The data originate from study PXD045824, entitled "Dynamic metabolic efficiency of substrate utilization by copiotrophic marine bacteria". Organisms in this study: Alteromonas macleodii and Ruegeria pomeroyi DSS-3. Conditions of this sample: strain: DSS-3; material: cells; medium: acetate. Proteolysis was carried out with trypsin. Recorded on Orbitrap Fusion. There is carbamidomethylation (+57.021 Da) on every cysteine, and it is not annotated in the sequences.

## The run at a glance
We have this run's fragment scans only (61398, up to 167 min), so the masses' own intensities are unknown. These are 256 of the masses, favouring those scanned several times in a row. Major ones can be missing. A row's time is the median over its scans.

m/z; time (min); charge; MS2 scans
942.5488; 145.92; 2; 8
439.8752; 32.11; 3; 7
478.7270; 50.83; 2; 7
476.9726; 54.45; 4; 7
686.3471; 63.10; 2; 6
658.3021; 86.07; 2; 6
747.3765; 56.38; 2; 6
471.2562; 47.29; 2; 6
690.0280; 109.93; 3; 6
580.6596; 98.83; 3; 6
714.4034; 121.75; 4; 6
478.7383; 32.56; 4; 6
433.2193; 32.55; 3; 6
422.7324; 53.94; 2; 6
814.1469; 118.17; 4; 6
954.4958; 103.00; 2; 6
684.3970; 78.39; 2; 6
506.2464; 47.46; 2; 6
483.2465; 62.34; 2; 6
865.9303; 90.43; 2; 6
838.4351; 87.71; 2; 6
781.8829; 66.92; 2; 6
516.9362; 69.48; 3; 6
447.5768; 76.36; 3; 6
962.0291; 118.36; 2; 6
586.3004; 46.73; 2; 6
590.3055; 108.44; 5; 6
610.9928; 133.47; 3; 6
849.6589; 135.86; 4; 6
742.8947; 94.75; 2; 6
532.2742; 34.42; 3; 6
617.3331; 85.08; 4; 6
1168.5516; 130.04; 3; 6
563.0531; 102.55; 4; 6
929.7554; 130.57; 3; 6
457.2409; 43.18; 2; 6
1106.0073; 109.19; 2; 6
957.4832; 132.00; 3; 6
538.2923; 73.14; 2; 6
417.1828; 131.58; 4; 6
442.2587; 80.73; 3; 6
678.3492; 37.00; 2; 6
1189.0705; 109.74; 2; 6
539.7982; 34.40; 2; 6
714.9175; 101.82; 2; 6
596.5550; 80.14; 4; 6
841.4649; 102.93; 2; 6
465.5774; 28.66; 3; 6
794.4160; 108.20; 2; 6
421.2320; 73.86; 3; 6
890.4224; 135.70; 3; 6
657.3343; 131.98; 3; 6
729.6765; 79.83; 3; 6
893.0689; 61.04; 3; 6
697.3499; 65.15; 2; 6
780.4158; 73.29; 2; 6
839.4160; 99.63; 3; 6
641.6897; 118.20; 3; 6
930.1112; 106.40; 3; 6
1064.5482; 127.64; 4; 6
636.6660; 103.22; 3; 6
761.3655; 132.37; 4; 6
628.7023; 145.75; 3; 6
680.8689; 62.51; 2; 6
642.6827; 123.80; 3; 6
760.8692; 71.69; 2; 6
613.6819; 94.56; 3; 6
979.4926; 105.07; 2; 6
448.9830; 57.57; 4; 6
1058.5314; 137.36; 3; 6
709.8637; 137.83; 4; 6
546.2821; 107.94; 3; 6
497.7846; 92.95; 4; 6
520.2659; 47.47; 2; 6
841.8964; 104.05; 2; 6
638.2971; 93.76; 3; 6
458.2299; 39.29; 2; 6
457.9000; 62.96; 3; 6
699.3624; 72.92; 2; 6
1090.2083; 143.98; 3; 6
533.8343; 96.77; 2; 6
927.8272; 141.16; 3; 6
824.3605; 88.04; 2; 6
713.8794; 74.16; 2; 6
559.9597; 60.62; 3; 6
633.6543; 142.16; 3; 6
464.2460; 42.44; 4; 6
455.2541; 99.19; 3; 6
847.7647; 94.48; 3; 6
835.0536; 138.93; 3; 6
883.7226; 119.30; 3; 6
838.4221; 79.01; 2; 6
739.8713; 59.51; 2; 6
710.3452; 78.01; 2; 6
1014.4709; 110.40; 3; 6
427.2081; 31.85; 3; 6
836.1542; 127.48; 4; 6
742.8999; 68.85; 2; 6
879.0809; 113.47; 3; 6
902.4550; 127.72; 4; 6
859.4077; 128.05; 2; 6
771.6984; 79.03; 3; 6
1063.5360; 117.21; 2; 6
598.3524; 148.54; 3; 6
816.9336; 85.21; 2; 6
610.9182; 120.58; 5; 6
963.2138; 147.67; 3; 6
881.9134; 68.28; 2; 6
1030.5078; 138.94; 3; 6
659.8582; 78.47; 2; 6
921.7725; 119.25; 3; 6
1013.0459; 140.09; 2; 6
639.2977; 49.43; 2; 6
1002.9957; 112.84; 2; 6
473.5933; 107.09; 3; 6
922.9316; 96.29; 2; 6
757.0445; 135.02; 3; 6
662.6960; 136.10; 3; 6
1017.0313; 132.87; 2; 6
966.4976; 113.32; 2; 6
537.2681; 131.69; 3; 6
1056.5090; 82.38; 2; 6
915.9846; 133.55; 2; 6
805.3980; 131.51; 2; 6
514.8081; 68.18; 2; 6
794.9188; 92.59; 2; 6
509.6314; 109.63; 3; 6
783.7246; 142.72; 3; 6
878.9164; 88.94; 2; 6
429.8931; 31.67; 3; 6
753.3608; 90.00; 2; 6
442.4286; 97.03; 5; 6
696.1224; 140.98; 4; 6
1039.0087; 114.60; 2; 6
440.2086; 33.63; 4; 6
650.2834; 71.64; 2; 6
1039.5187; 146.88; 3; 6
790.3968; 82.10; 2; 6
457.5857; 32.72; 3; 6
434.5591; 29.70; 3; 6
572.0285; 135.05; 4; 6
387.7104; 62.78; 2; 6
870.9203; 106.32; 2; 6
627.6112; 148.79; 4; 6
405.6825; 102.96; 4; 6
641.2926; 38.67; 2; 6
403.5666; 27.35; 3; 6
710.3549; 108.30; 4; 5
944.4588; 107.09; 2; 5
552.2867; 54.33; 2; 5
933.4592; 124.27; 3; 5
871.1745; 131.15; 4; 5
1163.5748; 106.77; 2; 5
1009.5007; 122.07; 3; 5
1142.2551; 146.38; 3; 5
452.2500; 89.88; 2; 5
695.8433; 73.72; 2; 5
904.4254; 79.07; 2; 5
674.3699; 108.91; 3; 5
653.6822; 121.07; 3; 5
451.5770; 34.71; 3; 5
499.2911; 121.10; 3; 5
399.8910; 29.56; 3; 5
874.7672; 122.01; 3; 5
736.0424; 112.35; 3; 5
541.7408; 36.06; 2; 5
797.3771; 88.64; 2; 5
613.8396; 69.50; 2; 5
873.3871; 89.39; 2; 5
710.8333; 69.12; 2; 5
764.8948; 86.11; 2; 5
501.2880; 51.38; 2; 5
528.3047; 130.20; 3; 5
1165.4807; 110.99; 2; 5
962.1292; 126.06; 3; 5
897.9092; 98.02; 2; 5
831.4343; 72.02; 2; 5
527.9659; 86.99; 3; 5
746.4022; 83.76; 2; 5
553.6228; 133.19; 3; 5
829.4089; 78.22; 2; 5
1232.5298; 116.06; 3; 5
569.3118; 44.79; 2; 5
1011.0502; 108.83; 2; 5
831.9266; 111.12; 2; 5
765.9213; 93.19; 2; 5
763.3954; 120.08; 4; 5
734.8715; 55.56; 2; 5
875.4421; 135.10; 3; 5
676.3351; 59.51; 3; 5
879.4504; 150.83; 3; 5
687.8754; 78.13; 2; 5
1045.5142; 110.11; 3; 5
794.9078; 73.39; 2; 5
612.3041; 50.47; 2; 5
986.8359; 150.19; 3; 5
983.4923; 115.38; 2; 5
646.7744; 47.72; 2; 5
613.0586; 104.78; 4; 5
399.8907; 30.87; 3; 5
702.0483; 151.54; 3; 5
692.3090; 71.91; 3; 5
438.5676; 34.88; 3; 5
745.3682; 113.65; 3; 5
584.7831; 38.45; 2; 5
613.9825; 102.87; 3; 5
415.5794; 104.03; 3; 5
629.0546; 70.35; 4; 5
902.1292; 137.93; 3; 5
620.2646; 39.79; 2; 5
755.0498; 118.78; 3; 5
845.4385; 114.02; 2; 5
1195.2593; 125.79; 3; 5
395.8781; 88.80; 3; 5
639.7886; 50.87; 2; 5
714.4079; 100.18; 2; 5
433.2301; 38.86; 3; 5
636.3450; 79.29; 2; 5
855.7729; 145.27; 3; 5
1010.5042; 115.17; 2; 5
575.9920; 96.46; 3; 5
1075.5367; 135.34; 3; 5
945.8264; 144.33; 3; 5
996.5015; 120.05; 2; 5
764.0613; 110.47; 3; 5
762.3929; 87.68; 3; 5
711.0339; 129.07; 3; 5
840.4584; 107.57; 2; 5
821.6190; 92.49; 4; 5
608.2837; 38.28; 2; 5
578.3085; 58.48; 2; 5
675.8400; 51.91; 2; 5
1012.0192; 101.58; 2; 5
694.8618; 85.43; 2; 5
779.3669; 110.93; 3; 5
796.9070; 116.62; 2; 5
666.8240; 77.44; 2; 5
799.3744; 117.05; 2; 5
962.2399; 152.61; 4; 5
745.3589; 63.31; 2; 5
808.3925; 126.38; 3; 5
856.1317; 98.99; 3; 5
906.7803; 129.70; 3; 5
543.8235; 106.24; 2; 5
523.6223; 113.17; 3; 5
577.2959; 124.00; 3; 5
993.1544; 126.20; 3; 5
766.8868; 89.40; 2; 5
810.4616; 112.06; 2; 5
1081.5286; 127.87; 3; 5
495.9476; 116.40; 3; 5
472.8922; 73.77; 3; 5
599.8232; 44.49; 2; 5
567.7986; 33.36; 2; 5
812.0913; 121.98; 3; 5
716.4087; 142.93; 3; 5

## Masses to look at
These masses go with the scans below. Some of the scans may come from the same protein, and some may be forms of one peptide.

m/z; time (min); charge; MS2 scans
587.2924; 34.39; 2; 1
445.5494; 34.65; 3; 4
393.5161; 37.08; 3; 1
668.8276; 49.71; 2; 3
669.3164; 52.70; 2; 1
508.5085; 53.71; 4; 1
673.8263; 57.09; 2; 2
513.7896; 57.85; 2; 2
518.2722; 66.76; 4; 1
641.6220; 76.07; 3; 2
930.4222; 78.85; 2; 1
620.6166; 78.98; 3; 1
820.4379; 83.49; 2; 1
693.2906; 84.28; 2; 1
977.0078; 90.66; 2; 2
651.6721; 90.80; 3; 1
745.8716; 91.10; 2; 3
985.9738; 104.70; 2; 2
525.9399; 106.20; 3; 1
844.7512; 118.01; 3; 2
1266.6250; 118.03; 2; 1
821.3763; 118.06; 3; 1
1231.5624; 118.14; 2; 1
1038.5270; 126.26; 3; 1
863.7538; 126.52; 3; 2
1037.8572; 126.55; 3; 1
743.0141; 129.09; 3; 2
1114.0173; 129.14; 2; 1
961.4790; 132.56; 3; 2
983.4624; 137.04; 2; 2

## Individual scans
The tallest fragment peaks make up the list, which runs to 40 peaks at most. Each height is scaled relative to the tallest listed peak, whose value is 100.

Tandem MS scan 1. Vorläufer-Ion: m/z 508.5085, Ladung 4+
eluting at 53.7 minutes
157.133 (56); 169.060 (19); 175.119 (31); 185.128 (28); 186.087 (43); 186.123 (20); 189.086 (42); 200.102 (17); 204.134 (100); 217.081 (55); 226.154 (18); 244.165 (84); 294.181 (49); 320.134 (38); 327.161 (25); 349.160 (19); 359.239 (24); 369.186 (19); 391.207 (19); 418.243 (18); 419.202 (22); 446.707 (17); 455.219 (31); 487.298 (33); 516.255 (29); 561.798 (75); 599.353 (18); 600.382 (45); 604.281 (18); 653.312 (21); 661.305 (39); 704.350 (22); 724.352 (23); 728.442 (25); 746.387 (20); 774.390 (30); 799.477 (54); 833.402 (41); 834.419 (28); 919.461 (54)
Interpretation: ANAHFRPDPDRPPLGADGK (possible, 60%); or other (possible, 40%)
Source protein: Sarcosine oxidase, alpha subunit family (SPO2345, Q5LQY7), if the peptide is right
Fragment matches: y2 = 204.134; y11^2 = 561.798; b2 = 186.087; b8^2 = 455.219; y2-H2O = 186.123; b2-NH3 = 169.060; b8-NH3^2 = 446.707; int. RPD = 369.186; int. FRPD = 516.255
Probably mixed in: SEAQLQAIR, charge 2, m/z 508.28; its peaks: y1 = 175.119; b2 = 217.081; y3 = 359.239; y4 = 487.298; y5 = 600.382; y6 = 728.442; y7 = 799.477

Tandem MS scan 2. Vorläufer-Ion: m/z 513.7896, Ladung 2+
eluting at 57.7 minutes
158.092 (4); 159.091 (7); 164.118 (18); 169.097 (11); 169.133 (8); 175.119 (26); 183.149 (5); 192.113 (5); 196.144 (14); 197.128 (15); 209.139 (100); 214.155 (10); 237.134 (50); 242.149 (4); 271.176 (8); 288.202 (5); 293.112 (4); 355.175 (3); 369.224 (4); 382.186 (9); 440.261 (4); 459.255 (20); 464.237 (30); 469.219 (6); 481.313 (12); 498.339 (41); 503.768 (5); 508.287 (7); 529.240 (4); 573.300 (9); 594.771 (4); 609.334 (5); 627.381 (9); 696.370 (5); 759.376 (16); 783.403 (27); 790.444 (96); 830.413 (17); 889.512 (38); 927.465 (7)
Interpretation: HVYEPIIR (confident, 99%)
Source protein: Sarcosine oxidase, alpha subunit family (SPO2345, Q5LQY7)
Fragment matches: y1 = 175.119; y2 = 288.202; y4 = 498.339; y5 = 627.381; y6 = 790.444; y7 = 889.512; b2 = 237.134; b4 = 529.240; y1-NH3 = 158.092; y2-NH3 = 271.176; y4-NH3 = 481.313; b3-H2O = 382.186; a2 = 209.139; int. YE = 293.112
Probably mixed in: VPAWNPSQK, charge 2, m/z 513.77; its peaks: b2 = 197.128; y4 = 459.255; y5 = 573.300; y6 = 759.376; y7 = 830.413; y8 = 927.465

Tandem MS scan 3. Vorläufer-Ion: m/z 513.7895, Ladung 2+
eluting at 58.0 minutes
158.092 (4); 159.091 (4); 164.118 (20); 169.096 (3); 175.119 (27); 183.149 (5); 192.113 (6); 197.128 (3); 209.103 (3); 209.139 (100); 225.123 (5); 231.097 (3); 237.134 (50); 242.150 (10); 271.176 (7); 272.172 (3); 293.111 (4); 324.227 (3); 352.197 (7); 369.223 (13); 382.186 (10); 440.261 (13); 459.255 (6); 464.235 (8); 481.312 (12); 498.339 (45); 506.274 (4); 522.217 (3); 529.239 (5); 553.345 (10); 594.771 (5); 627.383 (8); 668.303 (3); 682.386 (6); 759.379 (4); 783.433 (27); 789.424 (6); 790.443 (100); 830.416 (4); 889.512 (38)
Same precursor as scan 2 and at about the same time. Recurring here: scan 2's b2, b4, y1, y4, y5, y6 and y7.
Interpretation: HVYEPIIR (confident, 99%)
Source protein: Sarcosine oxidase, alpha subunit family (SPO2345, Q5LQY7)
Fragment matches: y1 = 175.119; y4 = 498.339; y5 = 627.383; y6 = 790.443; y7 = 889.512; b2 = 237.134; b4 = 529.239; y1-NH3 = 158.092; y2-NH3 = 271.176; y4-NH3 = 481.312; b3-H2O = 382.186; a2 = 209.139; int. YE = 293.111; int. PII = 324.227

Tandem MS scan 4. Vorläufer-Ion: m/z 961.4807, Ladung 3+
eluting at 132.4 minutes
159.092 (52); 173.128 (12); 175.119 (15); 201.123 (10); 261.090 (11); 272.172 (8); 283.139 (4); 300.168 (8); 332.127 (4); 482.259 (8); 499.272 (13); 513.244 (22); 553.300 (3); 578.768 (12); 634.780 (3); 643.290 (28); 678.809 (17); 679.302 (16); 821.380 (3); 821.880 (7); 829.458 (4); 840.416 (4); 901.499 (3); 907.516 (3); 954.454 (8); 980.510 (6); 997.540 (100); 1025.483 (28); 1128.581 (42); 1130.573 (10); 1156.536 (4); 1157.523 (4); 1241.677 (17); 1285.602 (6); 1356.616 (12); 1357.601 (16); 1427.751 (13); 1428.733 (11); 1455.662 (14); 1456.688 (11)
Interpretation: VPEGVATGENAMEAVWLMPANAEVQLR (probable, 95%)
Source protein: Sarcosine oxidase, alpha subunit family (SPO2345, Q5LQY7)
Fragment matches: y1 = 175.119; y7 = 829.458; y9 = 997.540; y9^2 = 499.272; y10 = 1128.581; y11 = 1241.677; y12 = 1427.751; b5 = 482.259; b6 = 553.300; b9 = 840.416; b10 = 954.454; b11 = 1025.483; b12 = 1156.536; b14 = 1356.616; b15 = 1455.662; y9-NH3 = 980.510; int. ME = 261.090; int. PAN = 283.139; int. WL = 300.168; int. AME = 332.127; immonium W = 159.092

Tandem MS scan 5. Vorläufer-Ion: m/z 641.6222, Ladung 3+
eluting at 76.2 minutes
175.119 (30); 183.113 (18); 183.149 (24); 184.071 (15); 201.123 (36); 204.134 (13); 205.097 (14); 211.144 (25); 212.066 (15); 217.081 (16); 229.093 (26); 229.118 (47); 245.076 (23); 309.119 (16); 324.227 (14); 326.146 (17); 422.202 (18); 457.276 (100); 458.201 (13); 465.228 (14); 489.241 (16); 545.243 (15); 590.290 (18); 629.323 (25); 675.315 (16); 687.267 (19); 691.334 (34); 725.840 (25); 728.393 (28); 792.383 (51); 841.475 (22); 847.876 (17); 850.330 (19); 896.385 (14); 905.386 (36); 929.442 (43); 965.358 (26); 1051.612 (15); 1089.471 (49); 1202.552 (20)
Interpretation: IDEDTFLCHTTTGGAER (confident, 99%)
Source protein: Sarcosine oxidase, alpha subunit family (SPO2345, Q5LQY7)
Fragment matches: y1 = 175.119; y5 = 489.241; y6 = 590.290; y7 = 691.334; y8 = 792.383; y9 = 929.442; y9^2 = 465.228; y10 = 1089.471; y10^2 = 545.243; y11 = 1202.552; y12^2 = 675.315; y13^2 = 725.840; y15^2 = 847.876; y16^2 = 905.386; b2 = 229.118; y16-H2O^2 = 896.385; a2 = 201.123; int. DT = 217.081; int. DE = 245.076
Probably mixed in: NNPLLVGDPGVGK, charge 2, m/z 640.35; its peaks: y2 = 204.134; b2 = 229.093; b3 = 326.146; y5 = 457.276; y7 = 629.323; y8 = 728.393; y9 = 841.475; y11 = 1051.612

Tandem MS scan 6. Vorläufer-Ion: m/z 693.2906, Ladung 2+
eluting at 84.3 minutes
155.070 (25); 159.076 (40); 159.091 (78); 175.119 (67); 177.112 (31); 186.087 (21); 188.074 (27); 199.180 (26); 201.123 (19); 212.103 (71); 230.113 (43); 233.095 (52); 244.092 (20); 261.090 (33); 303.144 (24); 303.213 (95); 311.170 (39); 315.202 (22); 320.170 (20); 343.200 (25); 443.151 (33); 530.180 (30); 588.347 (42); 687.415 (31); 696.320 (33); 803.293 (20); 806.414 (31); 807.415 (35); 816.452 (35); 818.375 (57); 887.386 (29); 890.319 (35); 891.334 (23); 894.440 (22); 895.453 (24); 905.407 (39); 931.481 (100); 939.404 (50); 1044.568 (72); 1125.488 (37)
Interpretation: MEWGGEFEDSAK (probable, 90%)
Source protein: Transporter, AcrB/AcrD/AcrF family (SPO0921, Q5LUY1)
Fragment matches: y6 = 696.320; y9 = 939.404; y10 = 1125.488; b2 = 261.090; y2-NH3 = 201.123; a2 = 233.095; immonium W = 159.091
Probably mixed in: ASALLDEVGLDKR, charge 2, m/z 693.88; its peaks: b2 = 159.076; y1 = 175.119; b3 = 230.113; y2 = 303.213; b4 = 343.200; y5 = 588.347; y6 = 687.415; y7 = 816.452; y8 = 931.481; y9 = 1044.568

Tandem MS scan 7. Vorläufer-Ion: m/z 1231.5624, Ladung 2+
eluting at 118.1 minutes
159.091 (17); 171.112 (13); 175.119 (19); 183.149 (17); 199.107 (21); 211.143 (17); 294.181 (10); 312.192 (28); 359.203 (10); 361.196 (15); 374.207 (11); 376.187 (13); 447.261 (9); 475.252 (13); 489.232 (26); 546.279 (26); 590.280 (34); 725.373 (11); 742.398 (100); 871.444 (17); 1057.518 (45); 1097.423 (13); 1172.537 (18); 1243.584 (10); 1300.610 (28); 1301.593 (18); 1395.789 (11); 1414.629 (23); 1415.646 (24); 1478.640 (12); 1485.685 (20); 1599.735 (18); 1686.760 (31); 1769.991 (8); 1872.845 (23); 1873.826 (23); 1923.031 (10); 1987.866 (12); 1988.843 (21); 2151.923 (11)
Interpretation: TPIYDWSNANGADWEPVGQWR (confident, 99%)
Source protein: Sarcosine oxidase, alpha subunit family (SPO2345, Q5LQY7)
Fragment matches: y1 = 175.119; y2 = 361.196; y4 = 546.279; y6 = 742.398; y7 = 871.444; y8 = 1057.518; y9 = 1172.537; y10 = 1243.584; y11 = 1300.610; y13 = 1485.685; y14 = 1599.735; y15 = 1686.760; y16 = 1872.845; y17 = 1987.866; b2 = 199.107; b3 = 312.192; b4 = 475.252; b5 = 590.280; y6-NH3 = 725.373; b3-H2O = 294.181; a2 = 171.112; a4 = 447.261; int. PI-CO = 183.149; int. PI = 211.143; int. PIY = 374.207; int. PIYD = 489.232; immonium W = 159.091
Probably mixed in: FIDLPPGEEACFNDASWGPNPNAVNDCDFSPSR, charge 3, m/z 1232.53; its peaks: y3 = 359.203; b3 = 376.187; y9 = 1097.423; y13 = 1478.640

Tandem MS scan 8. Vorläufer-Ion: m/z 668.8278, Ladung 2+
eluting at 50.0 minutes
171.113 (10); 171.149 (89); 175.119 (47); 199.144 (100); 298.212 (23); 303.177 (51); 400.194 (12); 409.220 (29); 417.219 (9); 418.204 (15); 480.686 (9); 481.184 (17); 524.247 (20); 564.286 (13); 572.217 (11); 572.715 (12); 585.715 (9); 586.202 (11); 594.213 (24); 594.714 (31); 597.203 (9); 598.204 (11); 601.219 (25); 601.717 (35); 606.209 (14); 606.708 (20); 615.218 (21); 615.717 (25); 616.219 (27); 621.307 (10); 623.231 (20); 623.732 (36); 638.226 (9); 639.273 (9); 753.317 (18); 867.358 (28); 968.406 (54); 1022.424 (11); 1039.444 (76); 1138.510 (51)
Interpretation: VVVATNNDDAYR (confident, 99%)
Source protein: Sarcosine oxidase, alpha subunit family (SPO2345, Q5LQY7)
Fragment matches: y1 = 175.119; y3 = 409.220; y4 = 524.247; y5 = 639.273; y6 = 753.317; y7 = 867.358; y8 = 968.406; y9 = 1039.444; y10 = 1138.510; b2 = 199.144; b3 = 298.212; y9-NH3 = 1022.424; a2 = 171.149; int. VA = 171.113

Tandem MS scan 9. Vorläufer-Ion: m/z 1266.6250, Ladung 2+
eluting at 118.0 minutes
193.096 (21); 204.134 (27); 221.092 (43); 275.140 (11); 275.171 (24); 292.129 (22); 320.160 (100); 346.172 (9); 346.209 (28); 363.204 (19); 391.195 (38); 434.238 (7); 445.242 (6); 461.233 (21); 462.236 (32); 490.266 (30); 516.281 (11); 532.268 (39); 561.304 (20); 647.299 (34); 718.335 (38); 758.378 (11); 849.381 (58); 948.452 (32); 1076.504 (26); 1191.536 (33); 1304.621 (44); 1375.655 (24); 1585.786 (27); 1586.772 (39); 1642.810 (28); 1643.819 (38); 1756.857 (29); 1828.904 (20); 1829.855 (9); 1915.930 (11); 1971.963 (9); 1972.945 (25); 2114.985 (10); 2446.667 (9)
Interpretation: GYVVAAGSANGPLALDQVMADADAAGK (confident, 99%)
Source protein: Sarcosine oxidase, alpha subunit family (SPO2345, Q5LQY7)
Fragment matches: y2 = 204.134; y3 = 275.171; y4 = 346.209; y5 = 461.233; y6 = 532.268; y7 = 647.299; y8 = 718.335; y9 = 849.381; y10 = 948.452; y11 = 1076.504; y12 = 1191.536; y13 = 1304.621; y14 = 1375.655; y16 = 1585.786; y17 = 1642.810; y18 = 1756.857; y21 = 1971.963; b2 = 221.092; b3 = 320.160; b5 = 490.266; b6 = 561.304; b9-H2O = 758.378; a2 = 193.096; y17+i = 1643.819

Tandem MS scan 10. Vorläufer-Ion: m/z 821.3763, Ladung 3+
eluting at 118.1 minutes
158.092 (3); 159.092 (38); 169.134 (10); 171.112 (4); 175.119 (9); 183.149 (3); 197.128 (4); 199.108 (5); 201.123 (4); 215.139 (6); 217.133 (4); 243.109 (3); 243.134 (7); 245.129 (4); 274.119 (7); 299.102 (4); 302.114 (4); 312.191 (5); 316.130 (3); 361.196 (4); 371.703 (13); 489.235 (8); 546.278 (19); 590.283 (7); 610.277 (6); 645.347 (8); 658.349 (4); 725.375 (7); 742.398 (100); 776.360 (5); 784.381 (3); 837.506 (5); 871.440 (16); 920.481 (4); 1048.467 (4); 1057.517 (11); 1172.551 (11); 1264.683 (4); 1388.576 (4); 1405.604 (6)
Same neutral mass as scan 7, in a different charge state and at about the same time. The peaks in common include scan 7's b5, y1, y2, y4, y6, y7, y8 and y9.
Interpretation: TPIYDWSNANGADWEPVGQWR (confident, 99%)
Source protein: Sarcosine oxidase, alpha subunit family (SPO2345, Q5LQY7)
Fragment matches: y1 = 175.119; y2 = 361.196; y3^2 = 245.129; y4 = 546.278; y5 = 645.347; y6 = 742.398; y6^2 = 371.703; y7 = 871.440; y8 = 1057.517; y9 = 1172.551; b2 = 199.108; b3 = 312.191; b5 = 590.283; b6 = 776.360; b9 = 1048.467; b13 = 1405.604; y1-NH3 = 158.092; y6-NH3 = 725.375; b13-NH3 = 1388.576; a2 = 171.112; int. PV-CO = 169.134; int. PV = 197.128; int. ANG = 243.109; int. WS = 274.119; int. DW = 302.114; int. WE = 316.130; int. PIYD = 489.235; immonium W = 159.092

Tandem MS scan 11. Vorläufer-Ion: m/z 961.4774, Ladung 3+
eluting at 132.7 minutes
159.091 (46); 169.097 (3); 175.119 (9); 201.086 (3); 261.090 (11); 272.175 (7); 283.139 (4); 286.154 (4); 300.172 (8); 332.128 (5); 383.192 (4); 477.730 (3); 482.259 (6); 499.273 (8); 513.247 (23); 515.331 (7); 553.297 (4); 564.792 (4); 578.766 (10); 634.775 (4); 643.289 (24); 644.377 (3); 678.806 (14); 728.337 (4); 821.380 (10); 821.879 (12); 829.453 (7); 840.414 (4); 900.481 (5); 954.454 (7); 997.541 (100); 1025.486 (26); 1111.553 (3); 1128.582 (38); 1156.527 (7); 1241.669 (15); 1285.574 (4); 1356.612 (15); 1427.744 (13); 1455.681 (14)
The same precursor as scan 4 and at about the same time. The peaks in common include scan 4's b15, y1, y7, y9, y9^2, y10, y11 and y12.
Interpretation: VPEGVATGENAMEAVWLMPANAEVQLR (probable, 85%); or PVEGVATGENAMEAVWLMPANAEVQLR (unlikely, 15%)
Two adjacent residues could be the other way round.
Source protein: Sarcosine oxidase, alpha subunit family (SPO2345, Q5LQY7)
Fragment matches for the leading candidate: y1 = 175.119; y4 = 515.331; y5 = 644.377; y7 = 829.453; y8 = 900.481; y9 = 997.541; y9^2 = 499.273; y10 = 1128.582; y10^2 = 564.792; y11 = 1241.669; y12 = 1427.744; b4 = 383.192; b5 = 482.259; b6 = 553.297; b9 = 840.414; b10 = 954.454; b11 = 1025.486; b12 = 1156.527; b13 = 1285.574; b14 = 1356.612; b15 = 1455.681; y10-NH3 = 1111.553; int. PA = 169.097; int. EA = 201.086; int. ME = 261.090; int. WL-CO = 272.175; int. PAN = 283.139; int. VW = 286.154; int. WL = 300.172; int. AME = 332.128; immonium W = 159.091

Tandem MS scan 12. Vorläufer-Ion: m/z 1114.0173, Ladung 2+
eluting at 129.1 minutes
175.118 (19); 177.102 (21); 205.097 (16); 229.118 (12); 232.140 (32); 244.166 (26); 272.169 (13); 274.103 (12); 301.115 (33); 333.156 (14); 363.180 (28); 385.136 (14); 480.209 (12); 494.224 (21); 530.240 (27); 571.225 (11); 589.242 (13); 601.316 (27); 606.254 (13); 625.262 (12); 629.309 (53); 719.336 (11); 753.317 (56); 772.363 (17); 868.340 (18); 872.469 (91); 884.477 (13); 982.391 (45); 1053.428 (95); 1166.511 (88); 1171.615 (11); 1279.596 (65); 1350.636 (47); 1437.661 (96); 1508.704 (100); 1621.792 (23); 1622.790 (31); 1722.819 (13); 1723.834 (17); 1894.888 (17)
Interpretation: GFQGDTLASALLANDQMMMGR (confident, 99%)
Source protein: Sarcosine oxidase, alpha subunit family (SPO2345, Q5LQY7)
Fragment matches: y1 = 175.118; y2 = 232.140; y3 = 363.180; y4 = 494.224; y5 = 625.262; y6 = 753.317; y7 = 868.340; y8 = 982.391; y9 = 1053.428; y10 = 1166.511; y11 = 1279.596; y12 = 1350.636; y13 = 1437.661; y14 = 1508.704; y15 = 1621.792; y16 = 1722.819; y18 = 1894.888; b2 = 205.097; b3 = 333.156; b6 = 606.254; b7 = 719.336; b8-H2O = 772.363; a2 = 177.102; int. GDT = 274.103; int. QGD = 301.115; y15+i = 1622.790; y16+i = 1723.834

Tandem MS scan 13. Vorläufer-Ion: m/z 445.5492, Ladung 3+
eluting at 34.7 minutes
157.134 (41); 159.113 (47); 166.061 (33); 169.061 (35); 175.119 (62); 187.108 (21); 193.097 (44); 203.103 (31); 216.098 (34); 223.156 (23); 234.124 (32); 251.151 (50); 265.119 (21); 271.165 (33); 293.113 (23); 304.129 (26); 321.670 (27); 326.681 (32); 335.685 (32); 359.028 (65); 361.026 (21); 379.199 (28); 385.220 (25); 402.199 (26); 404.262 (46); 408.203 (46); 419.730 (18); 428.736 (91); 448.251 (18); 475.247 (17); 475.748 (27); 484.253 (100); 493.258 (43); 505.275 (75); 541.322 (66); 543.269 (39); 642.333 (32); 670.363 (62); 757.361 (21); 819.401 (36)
Interpretation: EGYESVEHTKR (confident, 99%)
Source protein: Sarcosine oxidase, alpha subunit family (SPO2345, Q5LQY7)
Fragment matches: y1 = 175.119; y3 = 404.262; y4 = 541.322; y4^2 = 271.165; y5 = 670.363; y5^2 = 335.685; y6^2 = 385.220; y7^2 = 428.736; y8^2 = 493.258; y5-H2O^2 = 326.681; y7-H2O^2 = 419.730; y8-H2O^2 = 484.253; b2-H2O = 169.061; int. SV-CO = 159.113; int. SV = 187.108; int. YE-CO = 265.119; int. YE = 293.113
Probably mixed in: LHSQLDHGSVSR, charge 3, m/z 445.90; its peaks: b2 = 251.151; y4 = 448.251; y5 = 505.275; y6 = 642.333; y7 = 757.361

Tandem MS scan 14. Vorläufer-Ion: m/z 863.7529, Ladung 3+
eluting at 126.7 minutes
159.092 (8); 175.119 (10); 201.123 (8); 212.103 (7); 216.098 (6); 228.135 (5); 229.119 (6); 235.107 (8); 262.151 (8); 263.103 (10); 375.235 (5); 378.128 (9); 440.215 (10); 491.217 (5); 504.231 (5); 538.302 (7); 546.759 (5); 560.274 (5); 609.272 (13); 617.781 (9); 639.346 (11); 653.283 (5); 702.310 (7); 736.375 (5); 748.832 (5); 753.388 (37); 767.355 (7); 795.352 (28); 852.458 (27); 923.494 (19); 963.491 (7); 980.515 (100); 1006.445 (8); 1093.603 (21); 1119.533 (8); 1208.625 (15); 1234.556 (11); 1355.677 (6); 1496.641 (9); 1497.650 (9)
Interpretation: AASQNHWPNLDFDIGAVNTYLSR (confident, 99%)
Source protein: Sarcosine oxidase, alpha subunit family (SPO2345, Q5LQY7)
Fragment matches: y1 = 175.119; y2 = 262.151; y3 = 375.235; y4 = 538.302; y5 = 639.346; y6 = 753.388; y7 = 852.458; y8 = 923.494; y9 = 980.515; y10 = 1093.603; y11 = 1208.625; b6 = 609.272; b7 = 795.352; b9 = 1006.445; b10 = 1119.533; b10^2 = 560.274; b11 = 1234.556; b11^2 = 617.781; b13 = 1496.641; b13^2 = 748.832; y9-NH3 = 963.491; b3-H2O = 212.103; a7 = 767.355; int. LS = 201.123; int. SQ = 216.098; int. NL = 228.135; int. LD = 229.119; int. DF-CO = 235.107; int. DF = 263.103; int. DFD = 378.128; int. PNLD = 440.215; int. LDFD = 491.217; int. PNLDFD = 702.310; immonium W = 159.092; b13+i = 1497.650

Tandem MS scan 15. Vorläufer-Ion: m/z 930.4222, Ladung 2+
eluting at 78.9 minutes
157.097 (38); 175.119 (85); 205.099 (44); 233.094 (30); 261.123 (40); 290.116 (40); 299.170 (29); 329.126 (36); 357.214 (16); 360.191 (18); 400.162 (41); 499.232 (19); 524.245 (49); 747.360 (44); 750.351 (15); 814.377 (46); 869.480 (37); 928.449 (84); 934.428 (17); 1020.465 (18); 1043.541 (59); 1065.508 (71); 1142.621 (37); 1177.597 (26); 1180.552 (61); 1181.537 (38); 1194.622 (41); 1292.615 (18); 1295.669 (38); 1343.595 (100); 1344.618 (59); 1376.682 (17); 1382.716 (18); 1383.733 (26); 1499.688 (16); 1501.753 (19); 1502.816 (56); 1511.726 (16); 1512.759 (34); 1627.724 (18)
Interpretation: TMGAGVYDHGYALGYER (confident, 99%)
Source protein: Sarcosine oxidase, alpha subunit family (SPO2345, Q5LQY7)
Fragment matches: y1 = 175.119; y4 = 524.245; y8 = 928.449; y9 = 1065.508; y11 = 1343.595; y13 = 1499.688; y13^2 = 750.351; y15^2 = 814.377; b2 = 233.094; b3 = 290.116; b5-H2O = 400.162; b6-H2O = 499.232; a2 = 205.099; int. GV = 157.097

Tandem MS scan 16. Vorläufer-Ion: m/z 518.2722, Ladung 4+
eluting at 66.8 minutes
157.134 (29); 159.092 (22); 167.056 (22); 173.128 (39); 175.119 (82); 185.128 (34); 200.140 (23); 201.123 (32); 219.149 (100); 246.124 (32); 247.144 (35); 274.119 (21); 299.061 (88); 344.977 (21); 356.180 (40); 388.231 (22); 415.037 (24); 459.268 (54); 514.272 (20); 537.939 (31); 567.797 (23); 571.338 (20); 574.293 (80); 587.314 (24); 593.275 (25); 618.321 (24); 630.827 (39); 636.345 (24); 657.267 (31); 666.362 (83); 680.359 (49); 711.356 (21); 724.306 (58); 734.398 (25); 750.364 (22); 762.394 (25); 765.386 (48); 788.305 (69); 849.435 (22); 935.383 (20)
Interpretation: RPFAYVRPGESVHDAVNR (probable, 90%)
Source protein: Sarcosine oxidase, alpha subunit family (SPO2345, Q5LQY7)
Fragment matches: y1 = 175.119; y3 = 388.231; y4 = 459.268; y5 = 574.293; y6 = 711.356; y6^2 = 356.180; b6 = 734.398; b10^2 = 587.314; b11^2 = 630.827; b12^2 = 680.359; b14^3 = 537.939; b9-NH3^2 = 514.272

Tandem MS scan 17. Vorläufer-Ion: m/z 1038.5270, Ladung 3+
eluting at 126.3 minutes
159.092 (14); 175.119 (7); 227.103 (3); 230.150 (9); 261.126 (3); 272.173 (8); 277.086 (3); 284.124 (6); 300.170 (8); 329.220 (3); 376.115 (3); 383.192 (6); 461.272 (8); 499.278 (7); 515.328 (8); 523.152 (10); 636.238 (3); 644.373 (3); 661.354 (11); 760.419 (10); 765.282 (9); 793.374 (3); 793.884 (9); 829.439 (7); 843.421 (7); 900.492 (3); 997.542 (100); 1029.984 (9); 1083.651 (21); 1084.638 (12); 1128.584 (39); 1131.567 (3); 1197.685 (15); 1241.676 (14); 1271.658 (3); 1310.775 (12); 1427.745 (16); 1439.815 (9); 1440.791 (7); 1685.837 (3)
Interpretation: TKVPEGVATGENAMEAVWLMPANAEVQLR isolated at M+2 (probable, 85%); or other (unlikely, 15%)
Source protein: Sarcosine oxidase, alpha subunit family (SPO2345, Q5LQY7)
Fragment matches: y1 = 175.119; y4 = 515.328; y5 = 644.373; y8 = 900.492; y9 = 997.542; y9^2 = 499.278; y10 = 1128.584; y11 = 1241.676; y12 = 1427.745; b2 = 230.150; b3 = 329.220; b16^2 = 793.374; int. PE = 227.103; int. WL-CO = 272.173; int. PEG = 284.124; int. WL = 300.170; int. VPEG = 383.192; immonium W = 159.092

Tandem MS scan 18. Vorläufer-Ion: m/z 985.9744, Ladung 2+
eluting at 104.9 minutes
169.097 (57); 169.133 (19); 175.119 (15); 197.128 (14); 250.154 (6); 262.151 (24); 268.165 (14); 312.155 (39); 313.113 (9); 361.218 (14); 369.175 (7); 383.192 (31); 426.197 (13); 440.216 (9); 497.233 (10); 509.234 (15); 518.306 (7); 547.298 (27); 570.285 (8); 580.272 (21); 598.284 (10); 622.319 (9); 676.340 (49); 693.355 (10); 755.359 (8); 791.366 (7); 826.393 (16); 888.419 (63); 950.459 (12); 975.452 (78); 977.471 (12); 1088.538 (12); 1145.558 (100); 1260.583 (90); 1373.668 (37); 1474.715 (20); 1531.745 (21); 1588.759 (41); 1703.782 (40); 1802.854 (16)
Interpretation: APVDGGTIDGLSPDEWVSR (confident, 99%)
Source protein: Sarcosine oxidase, alpha subunit family (SPO2345, Q5LQY7)
Fragment matches: y1 = 175.119; y2 = 262.151; y3 = 361.218; y4 = 547.298; y5 = 676.340; y6 = 791.366; y7 = 888.419; y8 = 975.452; y9 = 1088.538; y10 = 1145.558; y11 = 1260.583; y12 = 1373.668; y13 = 1474.715; y14 = 1531.745; y15 = 1588.759; y16 = 1703.782; y17 = 1802.854; y18^2 = 950.459; b2 = 169.097; b3 = 268.165; b4 = 383.192; b5 = 440.216; b6 = 497.233; b7 = 598.284; b9 = 826.393; b3-H2O = 250.154; b7-H2O = 580.272; b8-H2O = 693.355; a7 = 570.285; prec-NH3^2 = 977.471; int. PV-CO = 169.133; int. PV = 197.128; int. PVD = 312.155; int. PVDG = 369.175; int. PVDGG = 426.197

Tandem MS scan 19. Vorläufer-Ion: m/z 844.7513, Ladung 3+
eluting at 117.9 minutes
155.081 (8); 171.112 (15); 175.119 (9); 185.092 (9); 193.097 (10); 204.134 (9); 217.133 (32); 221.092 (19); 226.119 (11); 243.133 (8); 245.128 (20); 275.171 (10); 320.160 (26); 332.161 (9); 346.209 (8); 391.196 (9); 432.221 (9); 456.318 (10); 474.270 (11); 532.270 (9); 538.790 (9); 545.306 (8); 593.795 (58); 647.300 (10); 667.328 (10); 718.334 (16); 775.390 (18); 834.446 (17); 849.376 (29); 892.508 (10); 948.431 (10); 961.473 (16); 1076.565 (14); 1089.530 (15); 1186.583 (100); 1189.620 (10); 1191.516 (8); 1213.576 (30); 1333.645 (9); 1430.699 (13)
The same neutral mass as scan 9, in a different charge state and at about the same time. The peaks in common include that scan's y2, y3, y4, y6, y7, y8, y9 and y12.
Interpretation: GYVVAAGSANGPLALDQVMADADAAGK (probable, 90%)
Source protein: Sarcosine oxidase, alpha subunit family (SPO2345, Q5LQY7)
Fragment matches: y2 = 204.134; y3 = 275.171; y4 = 346.209; y6 = 532.270; y7 = 647.300; y8 = 718.334; y9 = 849.376; y12 = 1191.516; b2 = 221.092; b3 = 320.160; a2 = 193.097

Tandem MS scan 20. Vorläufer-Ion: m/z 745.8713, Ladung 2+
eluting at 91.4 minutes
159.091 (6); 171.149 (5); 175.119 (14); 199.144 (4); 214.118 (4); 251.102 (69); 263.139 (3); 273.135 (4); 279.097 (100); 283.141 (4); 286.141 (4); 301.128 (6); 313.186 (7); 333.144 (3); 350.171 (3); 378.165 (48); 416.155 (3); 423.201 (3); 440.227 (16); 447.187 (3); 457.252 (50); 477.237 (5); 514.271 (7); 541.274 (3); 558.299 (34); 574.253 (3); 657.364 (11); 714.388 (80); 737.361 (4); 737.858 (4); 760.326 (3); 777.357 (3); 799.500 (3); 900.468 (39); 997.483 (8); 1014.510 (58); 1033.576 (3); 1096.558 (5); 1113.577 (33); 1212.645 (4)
Interpretation: DYVVNWGVTPGQR (confident, 99%)
Source protein: Sarcosine oxidase, alpha subunit family (SPO2345, Q5LQY7)
Fragment matches: y1 = 175.119; y4 = 457.252; y5 = 558.299; y6 = 657.364; y7 = 714.388; y8 = 900.468; y9 = 1014.510; y10 = 1113.577; y11 = 1212.645; b2 = 279.097; b3 = 378.165; b4 = 477.237; b6 = 777.357; y4-NH3 = 440.227; y5-NH3 = 541.274; y9-NH3 = 997.483; y10-NH3 = 1096.558; b5-NH3 = 574.253; b6-NH3 = 760.326; a2 = 251.102; a3 = 350.171; prec-NH3^2 = 737.361; int. VV-CO = 171.149; int. VV = 199.144; int. VN = 214.118; int. YV = 263.139; int. NW-CO = 273.135; int. PGQ = 283.141; int. NW = 301.128; int. VVN = 313.186; immonium W = 159.091; prec-NH3^2+i = 737.858

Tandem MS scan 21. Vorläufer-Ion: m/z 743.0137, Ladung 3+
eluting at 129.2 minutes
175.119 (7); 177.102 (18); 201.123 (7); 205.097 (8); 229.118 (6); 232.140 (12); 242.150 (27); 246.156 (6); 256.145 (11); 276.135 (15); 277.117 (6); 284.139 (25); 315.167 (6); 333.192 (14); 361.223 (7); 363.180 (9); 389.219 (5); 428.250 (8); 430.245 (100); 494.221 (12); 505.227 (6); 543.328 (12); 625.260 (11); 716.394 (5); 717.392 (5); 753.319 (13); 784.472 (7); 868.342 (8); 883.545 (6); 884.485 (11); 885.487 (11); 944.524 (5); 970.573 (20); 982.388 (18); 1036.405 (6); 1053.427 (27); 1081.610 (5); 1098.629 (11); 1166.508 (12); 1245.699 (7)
The same neutral mass as scan 12, in a different charge state and at about the same time. Shared peaks include that scan's y3, y4, y5, y6, y7, y8, y9 and y10.
Interpretation: GFQGDTLASALLANDQMMMGR (confident, 99%)
Source protein: Sarcosine oxidase, alpha subunit family (SPO2345, Q5LQY7)
Fragment matches: y1 = 175.119; y2 = 232.140; y3 = 363.180; y4 = 494.221; y5 = 625.260; y6 = 753.319; y7 = 868.342; y8 = 982.388; y9 = 1053.427; y10 = 1166.508; b2 = 205.097; y9-NH3 = 1036.405; a2 = 177.102
Probably mixed in: AGLFQSVQLIPWK, charge 2, m/z 743.92; its peaks: b3 = 242.150; y2 = 333.192; b4 = 389.219; y3 = 430.245; y4 = 543.328; y6 = 784.472; y7 = 883.545; b9 = 944.524; y8 = 970.573; y9 = 1098.629; y10 = 1245.699

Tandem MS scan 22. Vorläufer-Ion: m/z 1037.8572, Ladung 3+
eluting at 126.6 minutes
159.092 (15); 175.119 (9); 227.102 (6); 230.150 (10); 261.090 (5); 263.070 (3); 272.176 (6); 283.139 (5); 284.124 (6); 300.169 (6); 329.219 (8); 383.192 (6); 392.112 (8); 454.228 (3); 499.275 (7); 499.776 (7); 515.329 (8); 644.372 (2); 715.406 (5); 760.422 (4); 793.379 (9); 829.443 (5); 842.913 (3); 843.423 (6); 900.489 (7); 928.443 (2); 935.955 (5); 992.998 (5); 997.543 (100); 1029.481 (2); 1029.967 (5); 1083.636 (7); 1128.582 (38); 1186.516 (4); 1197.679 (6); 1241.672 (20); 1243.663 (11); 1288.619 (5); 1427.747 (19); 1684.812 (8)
Relative to scan 4, this peptide measures about 229.13 Da heavier. The peaks in common include that scan's y1, y7, y9, y9^2, y10, y11 and y12. Moved by the same mass: scan 4's b15 to 1684.812 (b17 here).
Interpretation: TKVPEGVATGENAMEAVWLMPANAEVQLR (probable, 90%)
Source protein: Sarcosine oxidase, alpha subunit family (SPO2345, Q5LQY7)
Fragment matches: y1 = 175.119; y4 = 515.329; y5 = 644.372; y6 = 715.406; y7 = 829.443; y8 = 900.489; y9 = 997.543; y9^2 = 499.275; y10 = 1128.582; y11 = 1241.672; y12 = 1427.747; b2 = 230.150; b3 = 329.219; b16^2 = 793.379; b17 = 1684.812; b17^2 = 842.913; b18^2 = 935.955; int. PE = 227.102; int. ME = 261.090; int. WL-CO = 272.176; int. PAN = 283.139; int. PEG = 284.124; int. WL = 300.169; int. VPEG = 383.192; int. PEGVA = 454.228; immonium W = 159.092; y9^2+i = 499.776
Probably mixed in: DM[Oxidation]EMLEINPLIVAEGGSLK, charge 2, m/z 1038.02; its peaks: b2 = 263.070; b3 = 392.112; y8 = 760.422; y11 = 1083.636; y12 = 1197.679

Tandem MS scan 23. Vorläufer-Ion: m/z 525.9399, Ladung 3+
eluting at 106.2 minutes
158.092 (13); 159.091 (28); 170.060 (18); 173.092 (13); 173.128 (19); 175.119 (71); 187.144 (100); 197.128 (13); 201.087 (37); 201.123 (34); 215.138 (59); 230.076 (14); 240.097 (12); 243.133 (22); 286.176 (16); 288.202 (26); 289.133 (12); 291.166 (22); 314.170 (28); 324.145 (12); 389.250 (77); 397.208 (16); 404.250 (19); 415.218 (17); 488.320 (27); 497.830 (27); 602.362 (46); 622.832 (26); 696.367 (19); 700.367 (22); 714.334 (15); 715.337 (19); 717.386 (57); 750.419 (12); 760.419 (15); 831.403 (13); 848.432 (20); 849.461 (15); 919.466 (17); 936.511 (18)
Interpretation: TLAELEAMDNVTLR (confident, 99%)
Source protein: Sarcosine oxidase, alpha subunit family (SPO2345, Q5LQY7)
Fragment matches: y1 = 175.119; y2 = 288.202; y3 = 389.250; y4 = 488.320; y5 = 602.362; y6 = 717.386; y7 = 848.432; y8 = 919.466; b2 = 215.138; b3 = 286.176; b4 = 415.218; y1-NH3 = 158.092; y6-NH3 = 700.367; y7-NH3 = 831.403; b2-H2O = 197.128; b4-H2O = 397.208; a2 = 187.144; int. AE-CO = 173.092; int. VT-CO = 173.128; int. AE = 201.087; int. VT = 201.123; int. DN = 230.076; int. EL = 243.133; int. LAE = 314.170

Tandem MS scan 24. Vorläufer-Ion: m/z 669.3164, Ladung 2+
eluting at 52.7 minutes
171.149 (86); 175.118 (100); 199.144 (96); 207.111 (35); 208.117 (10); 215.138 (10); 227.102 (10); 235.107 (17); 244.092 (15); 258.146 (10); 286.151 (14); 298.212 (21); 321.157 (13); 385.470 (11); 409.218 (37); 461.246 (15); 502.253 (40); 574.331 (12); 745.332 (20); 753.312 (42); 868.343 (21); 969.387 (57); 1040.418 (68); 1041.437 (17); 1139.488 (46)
Against scan 8, this peptide measures about 0.98 Da heavier. Shared peaks include scan 8's b2, b3, y1, y3 and y6. Shifted by that mass: scan 8's y7 to 868.343, y8 to 969.387, y9 to 1040.418, y10 to 1139.488.
Interpretation: VVVATN[Deamidated]NDDAYR (confident, 98%)
Source protein: Sarcosine oxidase, alpha subunit family (SPO2345, Q5LQY7)
Fragment matches: y1 = 175.118; y3 = 409.218; y6 = 753.312; y7 = 868.343; y8 = 969.387; y9 = 1040.418; y10 = 1139.488; b2 = 199.144; b3 = 298.212; y2-NH3 = 321.157; a2 = 171.149; int. AY-CO = 207.111; int. AY = 235.107

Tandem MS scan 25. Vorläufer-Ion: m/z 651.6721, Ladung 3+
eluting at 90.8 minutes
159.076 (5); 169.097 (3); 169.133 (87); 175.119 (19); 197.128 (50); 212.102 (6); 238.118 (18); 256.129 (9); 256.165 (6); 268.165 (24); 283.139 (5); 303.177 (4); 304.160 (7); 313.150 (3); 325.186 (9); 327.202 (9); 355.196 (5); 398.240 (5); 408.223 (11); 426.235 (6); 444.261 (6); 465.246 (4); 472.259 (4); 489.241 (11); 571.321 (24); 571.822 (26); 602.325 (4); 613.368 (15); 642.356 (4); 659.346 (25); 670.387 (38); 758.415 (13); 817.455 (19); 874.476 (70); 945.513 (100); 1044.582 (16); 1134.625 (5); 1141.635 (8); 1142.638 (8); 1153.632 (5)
Interpretation: GVVASGAEEPNALVGLGEGAR (probable, 90%)
Source protein: Sarcosine oxidase, alpha subunit family (SPO2345, Q5LQY7)
Fragment matches: y1 = 175.119; y3 = 303.177; y5 = 489.241; y6 = 602.325; y7 = 659.346; y8 = 758.415; y12 = 1153.632; b3 = 256.165; b4 = 327.202
Probably mixed in: GTPVAGFGPLVER, charge 2, m/z 650.36; its peaks: b2 = 159.076; b3 = 256.129; y2 = 304.160; b4 = 355.196; b5 = 426.235; y5 = 613.368; y6 = 670.387; y7 = 817.455; y8 = 874.476; y9 = 945.513; y10 = 1044.582; y11 = 1141.635

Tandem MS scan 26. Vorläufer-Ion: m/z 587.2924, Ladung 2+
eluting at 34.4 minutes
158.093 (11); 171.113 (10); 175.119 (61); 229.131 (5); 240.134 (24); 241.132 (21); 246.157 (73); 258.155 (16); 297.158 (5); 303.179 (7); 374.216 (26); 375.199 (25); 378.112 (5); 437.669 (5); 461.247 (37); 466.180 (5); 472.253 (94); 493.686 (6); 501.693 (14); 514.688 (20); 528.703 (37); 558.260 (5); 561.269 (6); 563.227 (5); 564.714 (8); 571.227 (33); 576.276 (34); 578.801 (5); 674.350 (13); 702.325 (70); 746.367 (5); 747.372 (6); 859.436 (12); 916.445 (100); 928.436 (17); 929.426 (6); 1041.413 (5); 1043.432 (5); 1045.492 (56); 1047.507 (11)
Interpretation: KEGGGALADEAR (probable, 90%)
Source protein: Sarcosine oxidase, alpha subunit family (SPO2345, Q5LQY7)
Fragment matches: y1 = 175.119; y2 = 246.157; y3 = 375.199; y5 = 561.269; y6 = 674.350; y9 = 859.436; y10 = 916.445; y11 = 1045.492; b10 = 928.436; y1-NH3 = 158.093; y2-NH3 = 229.131; b2-H2O = 240.134; b3-H2O = 297.158

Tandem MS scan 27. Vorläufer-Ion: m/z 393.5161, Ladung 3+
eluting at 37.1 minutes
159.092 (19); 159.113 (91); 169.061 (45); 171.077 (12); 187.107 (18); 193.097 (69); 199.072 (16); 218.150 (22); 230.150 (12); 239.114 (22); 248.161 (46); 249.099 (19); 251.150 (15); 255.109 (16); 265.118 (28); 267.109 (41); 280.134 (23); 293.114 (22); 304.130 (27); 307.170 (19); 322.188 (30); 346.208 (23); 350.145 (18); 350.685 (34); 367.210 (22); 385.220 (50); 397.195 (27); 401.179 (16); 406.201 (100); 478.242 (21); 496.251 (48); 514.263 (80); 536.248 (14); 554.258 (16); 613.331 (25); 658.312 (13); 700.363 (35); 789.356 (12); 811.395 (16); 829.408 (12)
Relative to scan 13, the neutral mass is about 156.10 Da lighter. Moved by the same mass, divided by the ion's charge: that scan's y3 to 248.161 (y2 here), y4 to 385.220 (y3 here), y5 to 514.263 (y4 here), y6^2 to 307.170 (y5^2 here), y7^2 to 350.685 (y6^2 here).
Interpretation: EGYESVEHTK (confident, 99%)
Source protein: Sarcosine oxidase, alpha subunit family (SPO2345, Q5LQY7)
Fragment matches: y2 = 248.161; y3 = 385.220; y4 = 514.263; y5 = 613.331; y5^2 = 307.170; y6 = 700.363; y6^2 = 350.685; y7 = 829.408; y2-H2O = 230.150; y3-H2O = 367.210; y4-H2O = 496.251; y7-H2O = 811.395; y7-H2O^2 = 406.201; b2-H2O = 169.061; int. SV-CO = 159.113; int. SV = 187.107; int. HT = 239.114; int. EH-H2O = 249.099; int. YE-CO = 265.118; int. EH = 267.109; int. YE = 293.114

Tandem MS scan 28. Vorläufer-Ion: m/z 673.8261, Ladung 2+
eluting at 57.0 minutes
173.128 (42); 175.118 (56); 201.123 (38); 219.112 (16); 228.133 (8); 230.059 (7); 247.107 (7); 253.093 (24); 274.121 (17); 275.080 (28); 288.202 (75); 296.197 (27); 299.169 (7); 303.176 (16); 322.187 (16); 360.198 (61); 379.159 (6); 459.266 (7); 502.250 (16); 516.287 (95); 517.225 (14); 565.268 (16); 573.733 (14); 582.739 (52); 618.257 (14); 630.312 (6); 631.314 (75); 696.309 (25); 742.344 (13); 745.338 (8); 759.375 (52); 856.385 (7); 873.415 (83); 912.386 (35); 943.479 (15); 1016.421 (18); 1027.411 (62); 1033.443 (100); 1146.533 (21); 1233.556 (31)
Interpretation: ISICNQDGVGGAR (confident, 99%)
Source protein: Sarcosine oxidase, alpha subunit family (SPO2345, Q5LQY7)
Fragment matches: y1 = 175.118; y3 = 303.176; y4 = 360.198; y5 = 459.266; y6 = 516.287; y7 = 631.314; y8 = 759.375; y9 = 873.415; y10 = 1033.443; y10^2 = 517.225; y11 = 1146.533; y12 = 1233.556; b2 = 201.123; y8-NH3 = 742.344; y9-NH3 = 856.385; y10-NH3 = 1016.421; b3-H2O = 296.197; a2 = 173.128; int. IC = 274.121; int. CN = 275.080

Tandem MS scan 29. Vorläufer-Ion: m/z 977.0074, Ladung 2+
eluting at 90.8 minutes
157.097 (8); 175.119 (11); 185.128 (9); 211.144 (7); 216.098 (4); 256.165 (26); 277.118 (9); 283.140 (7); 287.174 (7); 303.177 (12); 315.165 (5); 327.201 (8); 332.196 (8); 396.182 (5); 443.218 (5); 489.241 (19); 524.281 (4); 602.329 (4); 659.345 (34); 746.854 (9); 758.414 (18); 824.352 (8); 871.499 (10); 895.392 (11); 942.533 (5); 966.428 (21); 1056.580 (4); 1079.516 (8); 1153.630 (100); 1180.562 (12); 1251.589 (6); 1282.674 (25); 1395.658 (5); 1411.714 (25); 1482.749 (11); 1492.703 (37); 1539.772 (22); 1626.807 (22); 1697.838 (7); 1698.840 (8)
The same neutral mass as scan 25, in a different charge state and at about the same time. Recurring here: that scan's b4, y1, y3, y5, y6, y7, y8 and y12.
Interpretation: GVVASGAEEPNALVGLGEGAR (confident, 99%)
Source protein: Sarcosine oxidase, alpha subunit family (SPO2345, Q5LQY7)
Fragment matches: y1 = 175.119; y3 = 303.177; y5 = 489.241; y6 = 602.329; y7 = 659.345; y8 = 758.414; y9 = 871.499; y10 = 942.533; y11 = 1056.580; y12 = 1153.630; y13 = 1282.674; y14 = 1411.714; y15 = 1482.749; y16 = 1539.772; y17 = 1626.807; y18 = 1697.838; b2 = 157.097; b3 = 256.165; b4 = 327.201; b7-H2O = 524.281; int. AL = 185.128; int. ASG = 216.098; int. PNA = 283.140; int. VASG = 315.165; y18+i = 1698.840

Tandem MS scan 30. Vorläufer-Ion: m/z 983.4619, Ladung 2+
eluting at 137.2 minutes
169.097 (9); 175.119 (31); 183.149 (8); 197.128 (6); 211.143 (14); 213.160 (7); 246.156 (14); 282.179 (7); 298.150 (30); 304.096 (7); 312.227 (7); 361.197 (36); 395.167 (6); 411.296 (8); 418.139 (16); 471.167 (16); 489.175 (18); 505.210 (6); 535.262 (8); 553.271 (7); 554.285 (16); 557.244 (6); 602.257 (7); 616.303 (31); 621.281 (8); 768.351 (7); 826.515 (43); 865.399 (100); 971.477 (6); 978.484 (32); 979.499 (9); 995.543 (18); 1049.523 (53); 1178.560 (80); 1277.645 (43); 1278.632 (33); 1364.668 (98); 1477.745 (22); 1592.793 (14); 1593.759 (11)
Interpretation: AGGGMDLSVEALPFMEWR (confident, 99%)
Source protein: Sarcosine oxidase, alpha subunit family (SPO2345, Q5LQY7)
Fragment matches: y1 = 175.119; y2 = 361.197; y4 = 621.281; y5 = 768.351; y6 = 865.399; y7 = 978.484; y8 = 1049.523; y9 = 1178.560; y10 = 1277.645; y11 = 1364.668; y12 = 1477.745; y13 = 1592.793; b6 = 489.175; b7 = 602.257; b6-H2O = 471.167; int. LP-CO = 183.149; int. LP = 211.143; int. ALP = 282.179; int. GMD = 304.096; int. PFME = 505.210

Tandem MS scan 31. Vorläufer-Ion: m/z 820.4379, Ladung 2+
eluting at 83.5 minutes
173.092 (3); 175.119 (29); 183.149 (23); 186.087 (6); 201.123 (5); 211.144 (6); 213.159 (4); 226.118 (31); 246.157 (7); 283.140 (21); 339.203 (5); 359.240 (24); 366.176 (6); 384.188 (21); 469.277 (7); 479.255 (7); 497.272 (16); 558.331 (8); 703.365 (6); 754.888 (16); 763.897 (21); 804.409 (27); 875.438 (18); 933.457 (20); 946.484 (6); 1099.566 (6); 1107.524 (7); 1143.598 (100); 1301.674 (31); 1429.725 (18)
Interpretation: LPQGTPIETTAGDLAR (confident, 99%)
Source protein: Transporter, AcrB/AcrD/AcrF family (SPO0921, Q5LUY1)
Fragment matches: y1 = 175.119; y2 = 246.157; y3 = 359.240; y7 = 703.365; y8 = 804.409; y9 = 933.457; y11 = 1143.598; y13 = 1301.674; y14 = 1429.725; y15^2 = 763.897; b2 = 211.144; b3 = 339.203; b5 = 497.272; y15-H2O^2 = 754.888; b5-H2O = 479.255; a2 = 183.149; a5 = 469.277; int. TA = 173.092; int. QG = 186.087; int. PQ = 226.118; int. PQG = 283.140; int. PQGT = 384.188

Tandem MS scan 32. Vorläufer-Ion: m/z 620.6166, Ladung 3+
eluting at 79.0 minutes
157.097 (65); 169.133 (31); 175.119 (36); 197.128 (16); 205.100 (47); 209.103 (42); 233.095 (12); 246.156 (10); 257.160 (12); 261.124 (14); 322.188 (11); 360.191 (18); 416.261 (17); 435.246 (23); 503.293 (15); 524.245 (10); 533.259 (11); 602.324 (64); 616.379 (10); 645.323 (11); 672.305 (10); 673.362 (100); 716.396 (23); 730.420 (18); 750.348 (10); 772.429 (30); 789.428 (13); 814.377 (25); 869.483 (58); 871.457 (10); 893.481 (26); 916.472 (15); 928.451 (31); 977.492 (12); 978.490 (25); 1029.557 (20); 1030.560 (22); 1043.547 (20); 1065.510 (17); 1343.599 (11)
Same neutral mass as scan 15, in a different charge state and at about the same time. Recurring here: scan 15's b2, y1, y4, y8, y9, y11, y13^2 and y15^2.
Interpretation: TMGAGVYDHGYALGYER (probable, 90%)
Source protein: Sarcosine oxidase, alpha subunit family (SPO2345, Q5LQY7)
Fragment matches: y1 = 175.119; y4 = 524.245; y8 = 928.451; y9 = 1065.510; y9^2 = 533.259; y11 = 1343.599; y11^2 = 672.305; y13^2 = 750.348; y15^2 = 814.377; b2 = 233.095; a2 = 205.100
Probably mixed in: VKEPYVVSSPVAGELQR, charge 3, m/z 620.01; its peaks: y3 = 416.261; y5 = 602.324; y6 = 673.362; b6 = 716.396; y7 = 772.429; y8 = 869.483; y10 = 1043.547

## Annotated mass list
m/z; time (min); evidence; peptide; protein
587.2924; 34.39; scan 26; KEGGGALADEAR; Sarcosine oxidase, alpha subunit family (Q5LQY7)
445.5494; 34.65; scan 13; EGYESVEHTKR; Sarcosine oxidase, alpha subunit family (Q5LQY7)
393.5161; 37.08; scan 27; EGYESVEHTK; Sarcosine oxidase, alpha subunit family (Q5LQY7)
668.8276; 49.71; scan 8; VVVATNNDDAYR; Sarcosine oxidase, alpha subunit family (Q5LQY7)
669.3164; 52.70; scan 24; VVVATN[Deamidated]NDDAYR; Sarcosine oxidase, alpha subunit family (Q5LQY7)
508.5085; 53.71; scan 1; ANAHFRPDPDRPPLGADGK (uncertain); Sarcosine oxidase, alpha subunit family (Q5LQY7), if the peptide is right
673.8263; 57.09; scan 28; ISICNQDGVGGAR; Sarcosine oxidase, alpha subunit family (Q5LQY7)
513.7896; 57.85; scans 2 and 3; HVYEPIIR; Sarcosine oxidase, alpha subunit family (Q5LQY7)
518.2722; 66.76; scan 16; RPFAYVRPGESVHDAVNR; Sarcosine oxidase, alpha subunit family (Q5LQY7)
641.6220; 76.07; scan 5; IDEDTFLCHTTTGGAER; Sarcosine oxidase, alpha subunit family (Q5LQY7)
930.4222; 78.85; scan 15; TMGAGVYDHGYALGYER; Sarcosine oxidase, alpha subunit family (Q5LQY7)
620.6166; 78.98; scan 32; TMGAGVYDHGYALGYER; Sarcosine oxidase, alpha subunit family (Q5LQY7)
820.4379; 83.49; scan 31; LPQGTPIETTAGDLAR; Transporter, AcrB/AcrD/AcrF family (Q5LUY1)
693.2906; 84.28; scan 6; MEWGGEFEDSAK; Transporter, AcrB/AcrD/AcrF family (Q5LUY1)
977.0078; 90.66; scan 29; GVVASGAEEPNALVGLGEGAR; Sarcosine oxidase, alpha subunit family (Q5LQY7)
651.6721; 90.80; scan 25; GVVASGAEEPNALVGLGEGAR; Sarcosine oxidase, alpha subunit family (Q5LQY7)
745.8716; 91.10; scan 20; DYVVNWGVTPGQR; Sarcosine oxidase, alpha subunit family (Q5LQY7)
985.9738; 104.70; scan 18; APVDGGTIDGLSPDEWVSR; Sarcosine oxidase, alpha subunit family (Q5LQY7)
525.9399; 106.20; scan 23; TLAELEAMDNVTLR; Sarcosine oxidase, alpha subunit family (Q5LQY7)
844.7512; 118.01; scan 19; GYVVAAGSANGPLALDQVMADADAAGK; Sarcosine oxidase, alpha subunit family (Q5LQY7)
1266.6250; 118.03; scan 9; GYVVAAGSANGPLALDQVMADADAAGK; Sarcosine oxidase, alpha subunit family (Q5LQY7)
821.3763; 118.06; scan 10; TPIYDWSNANGADWEPVGQWR; Sarcosine oxidase, alpha subunit family (Q5LQY7)
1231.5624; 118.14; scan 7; TPIYDWSNANGADWEPVGQWR; Sarcosine oxidase, alpha subunit family (Q5LQY7)
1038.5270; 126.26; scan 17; TKVPEGVATGENAMEAVWLMPANAEVQLR isolated at M+2; Sarcosine oxidase, alpha subunit family (Q5LQY7)
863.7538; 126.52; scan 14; AASQNHWPNLDFDIGAVNTYLSR; Sarcosine oxidase, alpha subunit family (Q5LQY7)
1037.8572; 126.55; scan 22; TKVPEGVATGENAMEAVWLMPANAEVQLR; Sarcosine oxidase, alpha subunit family (Q5LQY7)
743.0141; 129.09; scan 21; GFQGDTLASALLANDQMMMGR; Sarcosine oxidase, alpha subunit family (Q5LQY7)
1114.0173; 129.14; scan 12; GFQGDTLASALLANDQMMMGR; Sarcosine oxidase, alpha subunit family (Q5LQY7)
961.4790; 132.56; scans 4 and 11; VPEGVATGENAMEAVWLMPANAEVQLR; Sarcosine oxidase, alpha subunit family (Q5LQY7)
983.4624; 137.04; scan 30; AGGGMDLSVEALPFMEWR; Sarcosine oxidase, alpha subunit family (Q5LQY7)

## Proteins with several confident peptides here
- Scans 2, 3, 4, 5, 7, 8, 9, 10, 11, 12, 13, 14, 15, 16, 17, 18, 19, 20, 21, 22, 23, 24, 25, 26, 27, 28, 29, 30 and 32: 20 peptides of Sarcosine oxidase, alpha subunit family (SPO2345, Q5LQY7). These scans cover residues 29-49, 58-78, 96-118, 138-145, 209-241, 244-260, 312-336, 356-367, 391-403, 455-481, 494-522, 544-554, 619-657, 725-741 and 789-806 of its 1010 residues. Scan 1 may belong here too.
- Scans 6 and 31: 2 peptides of Transporter, AcrB/AcrD/AcrF family (SPO0921, Q5LUY1). These scans cover residues 559-574 and 835-846 of its 1010 residues.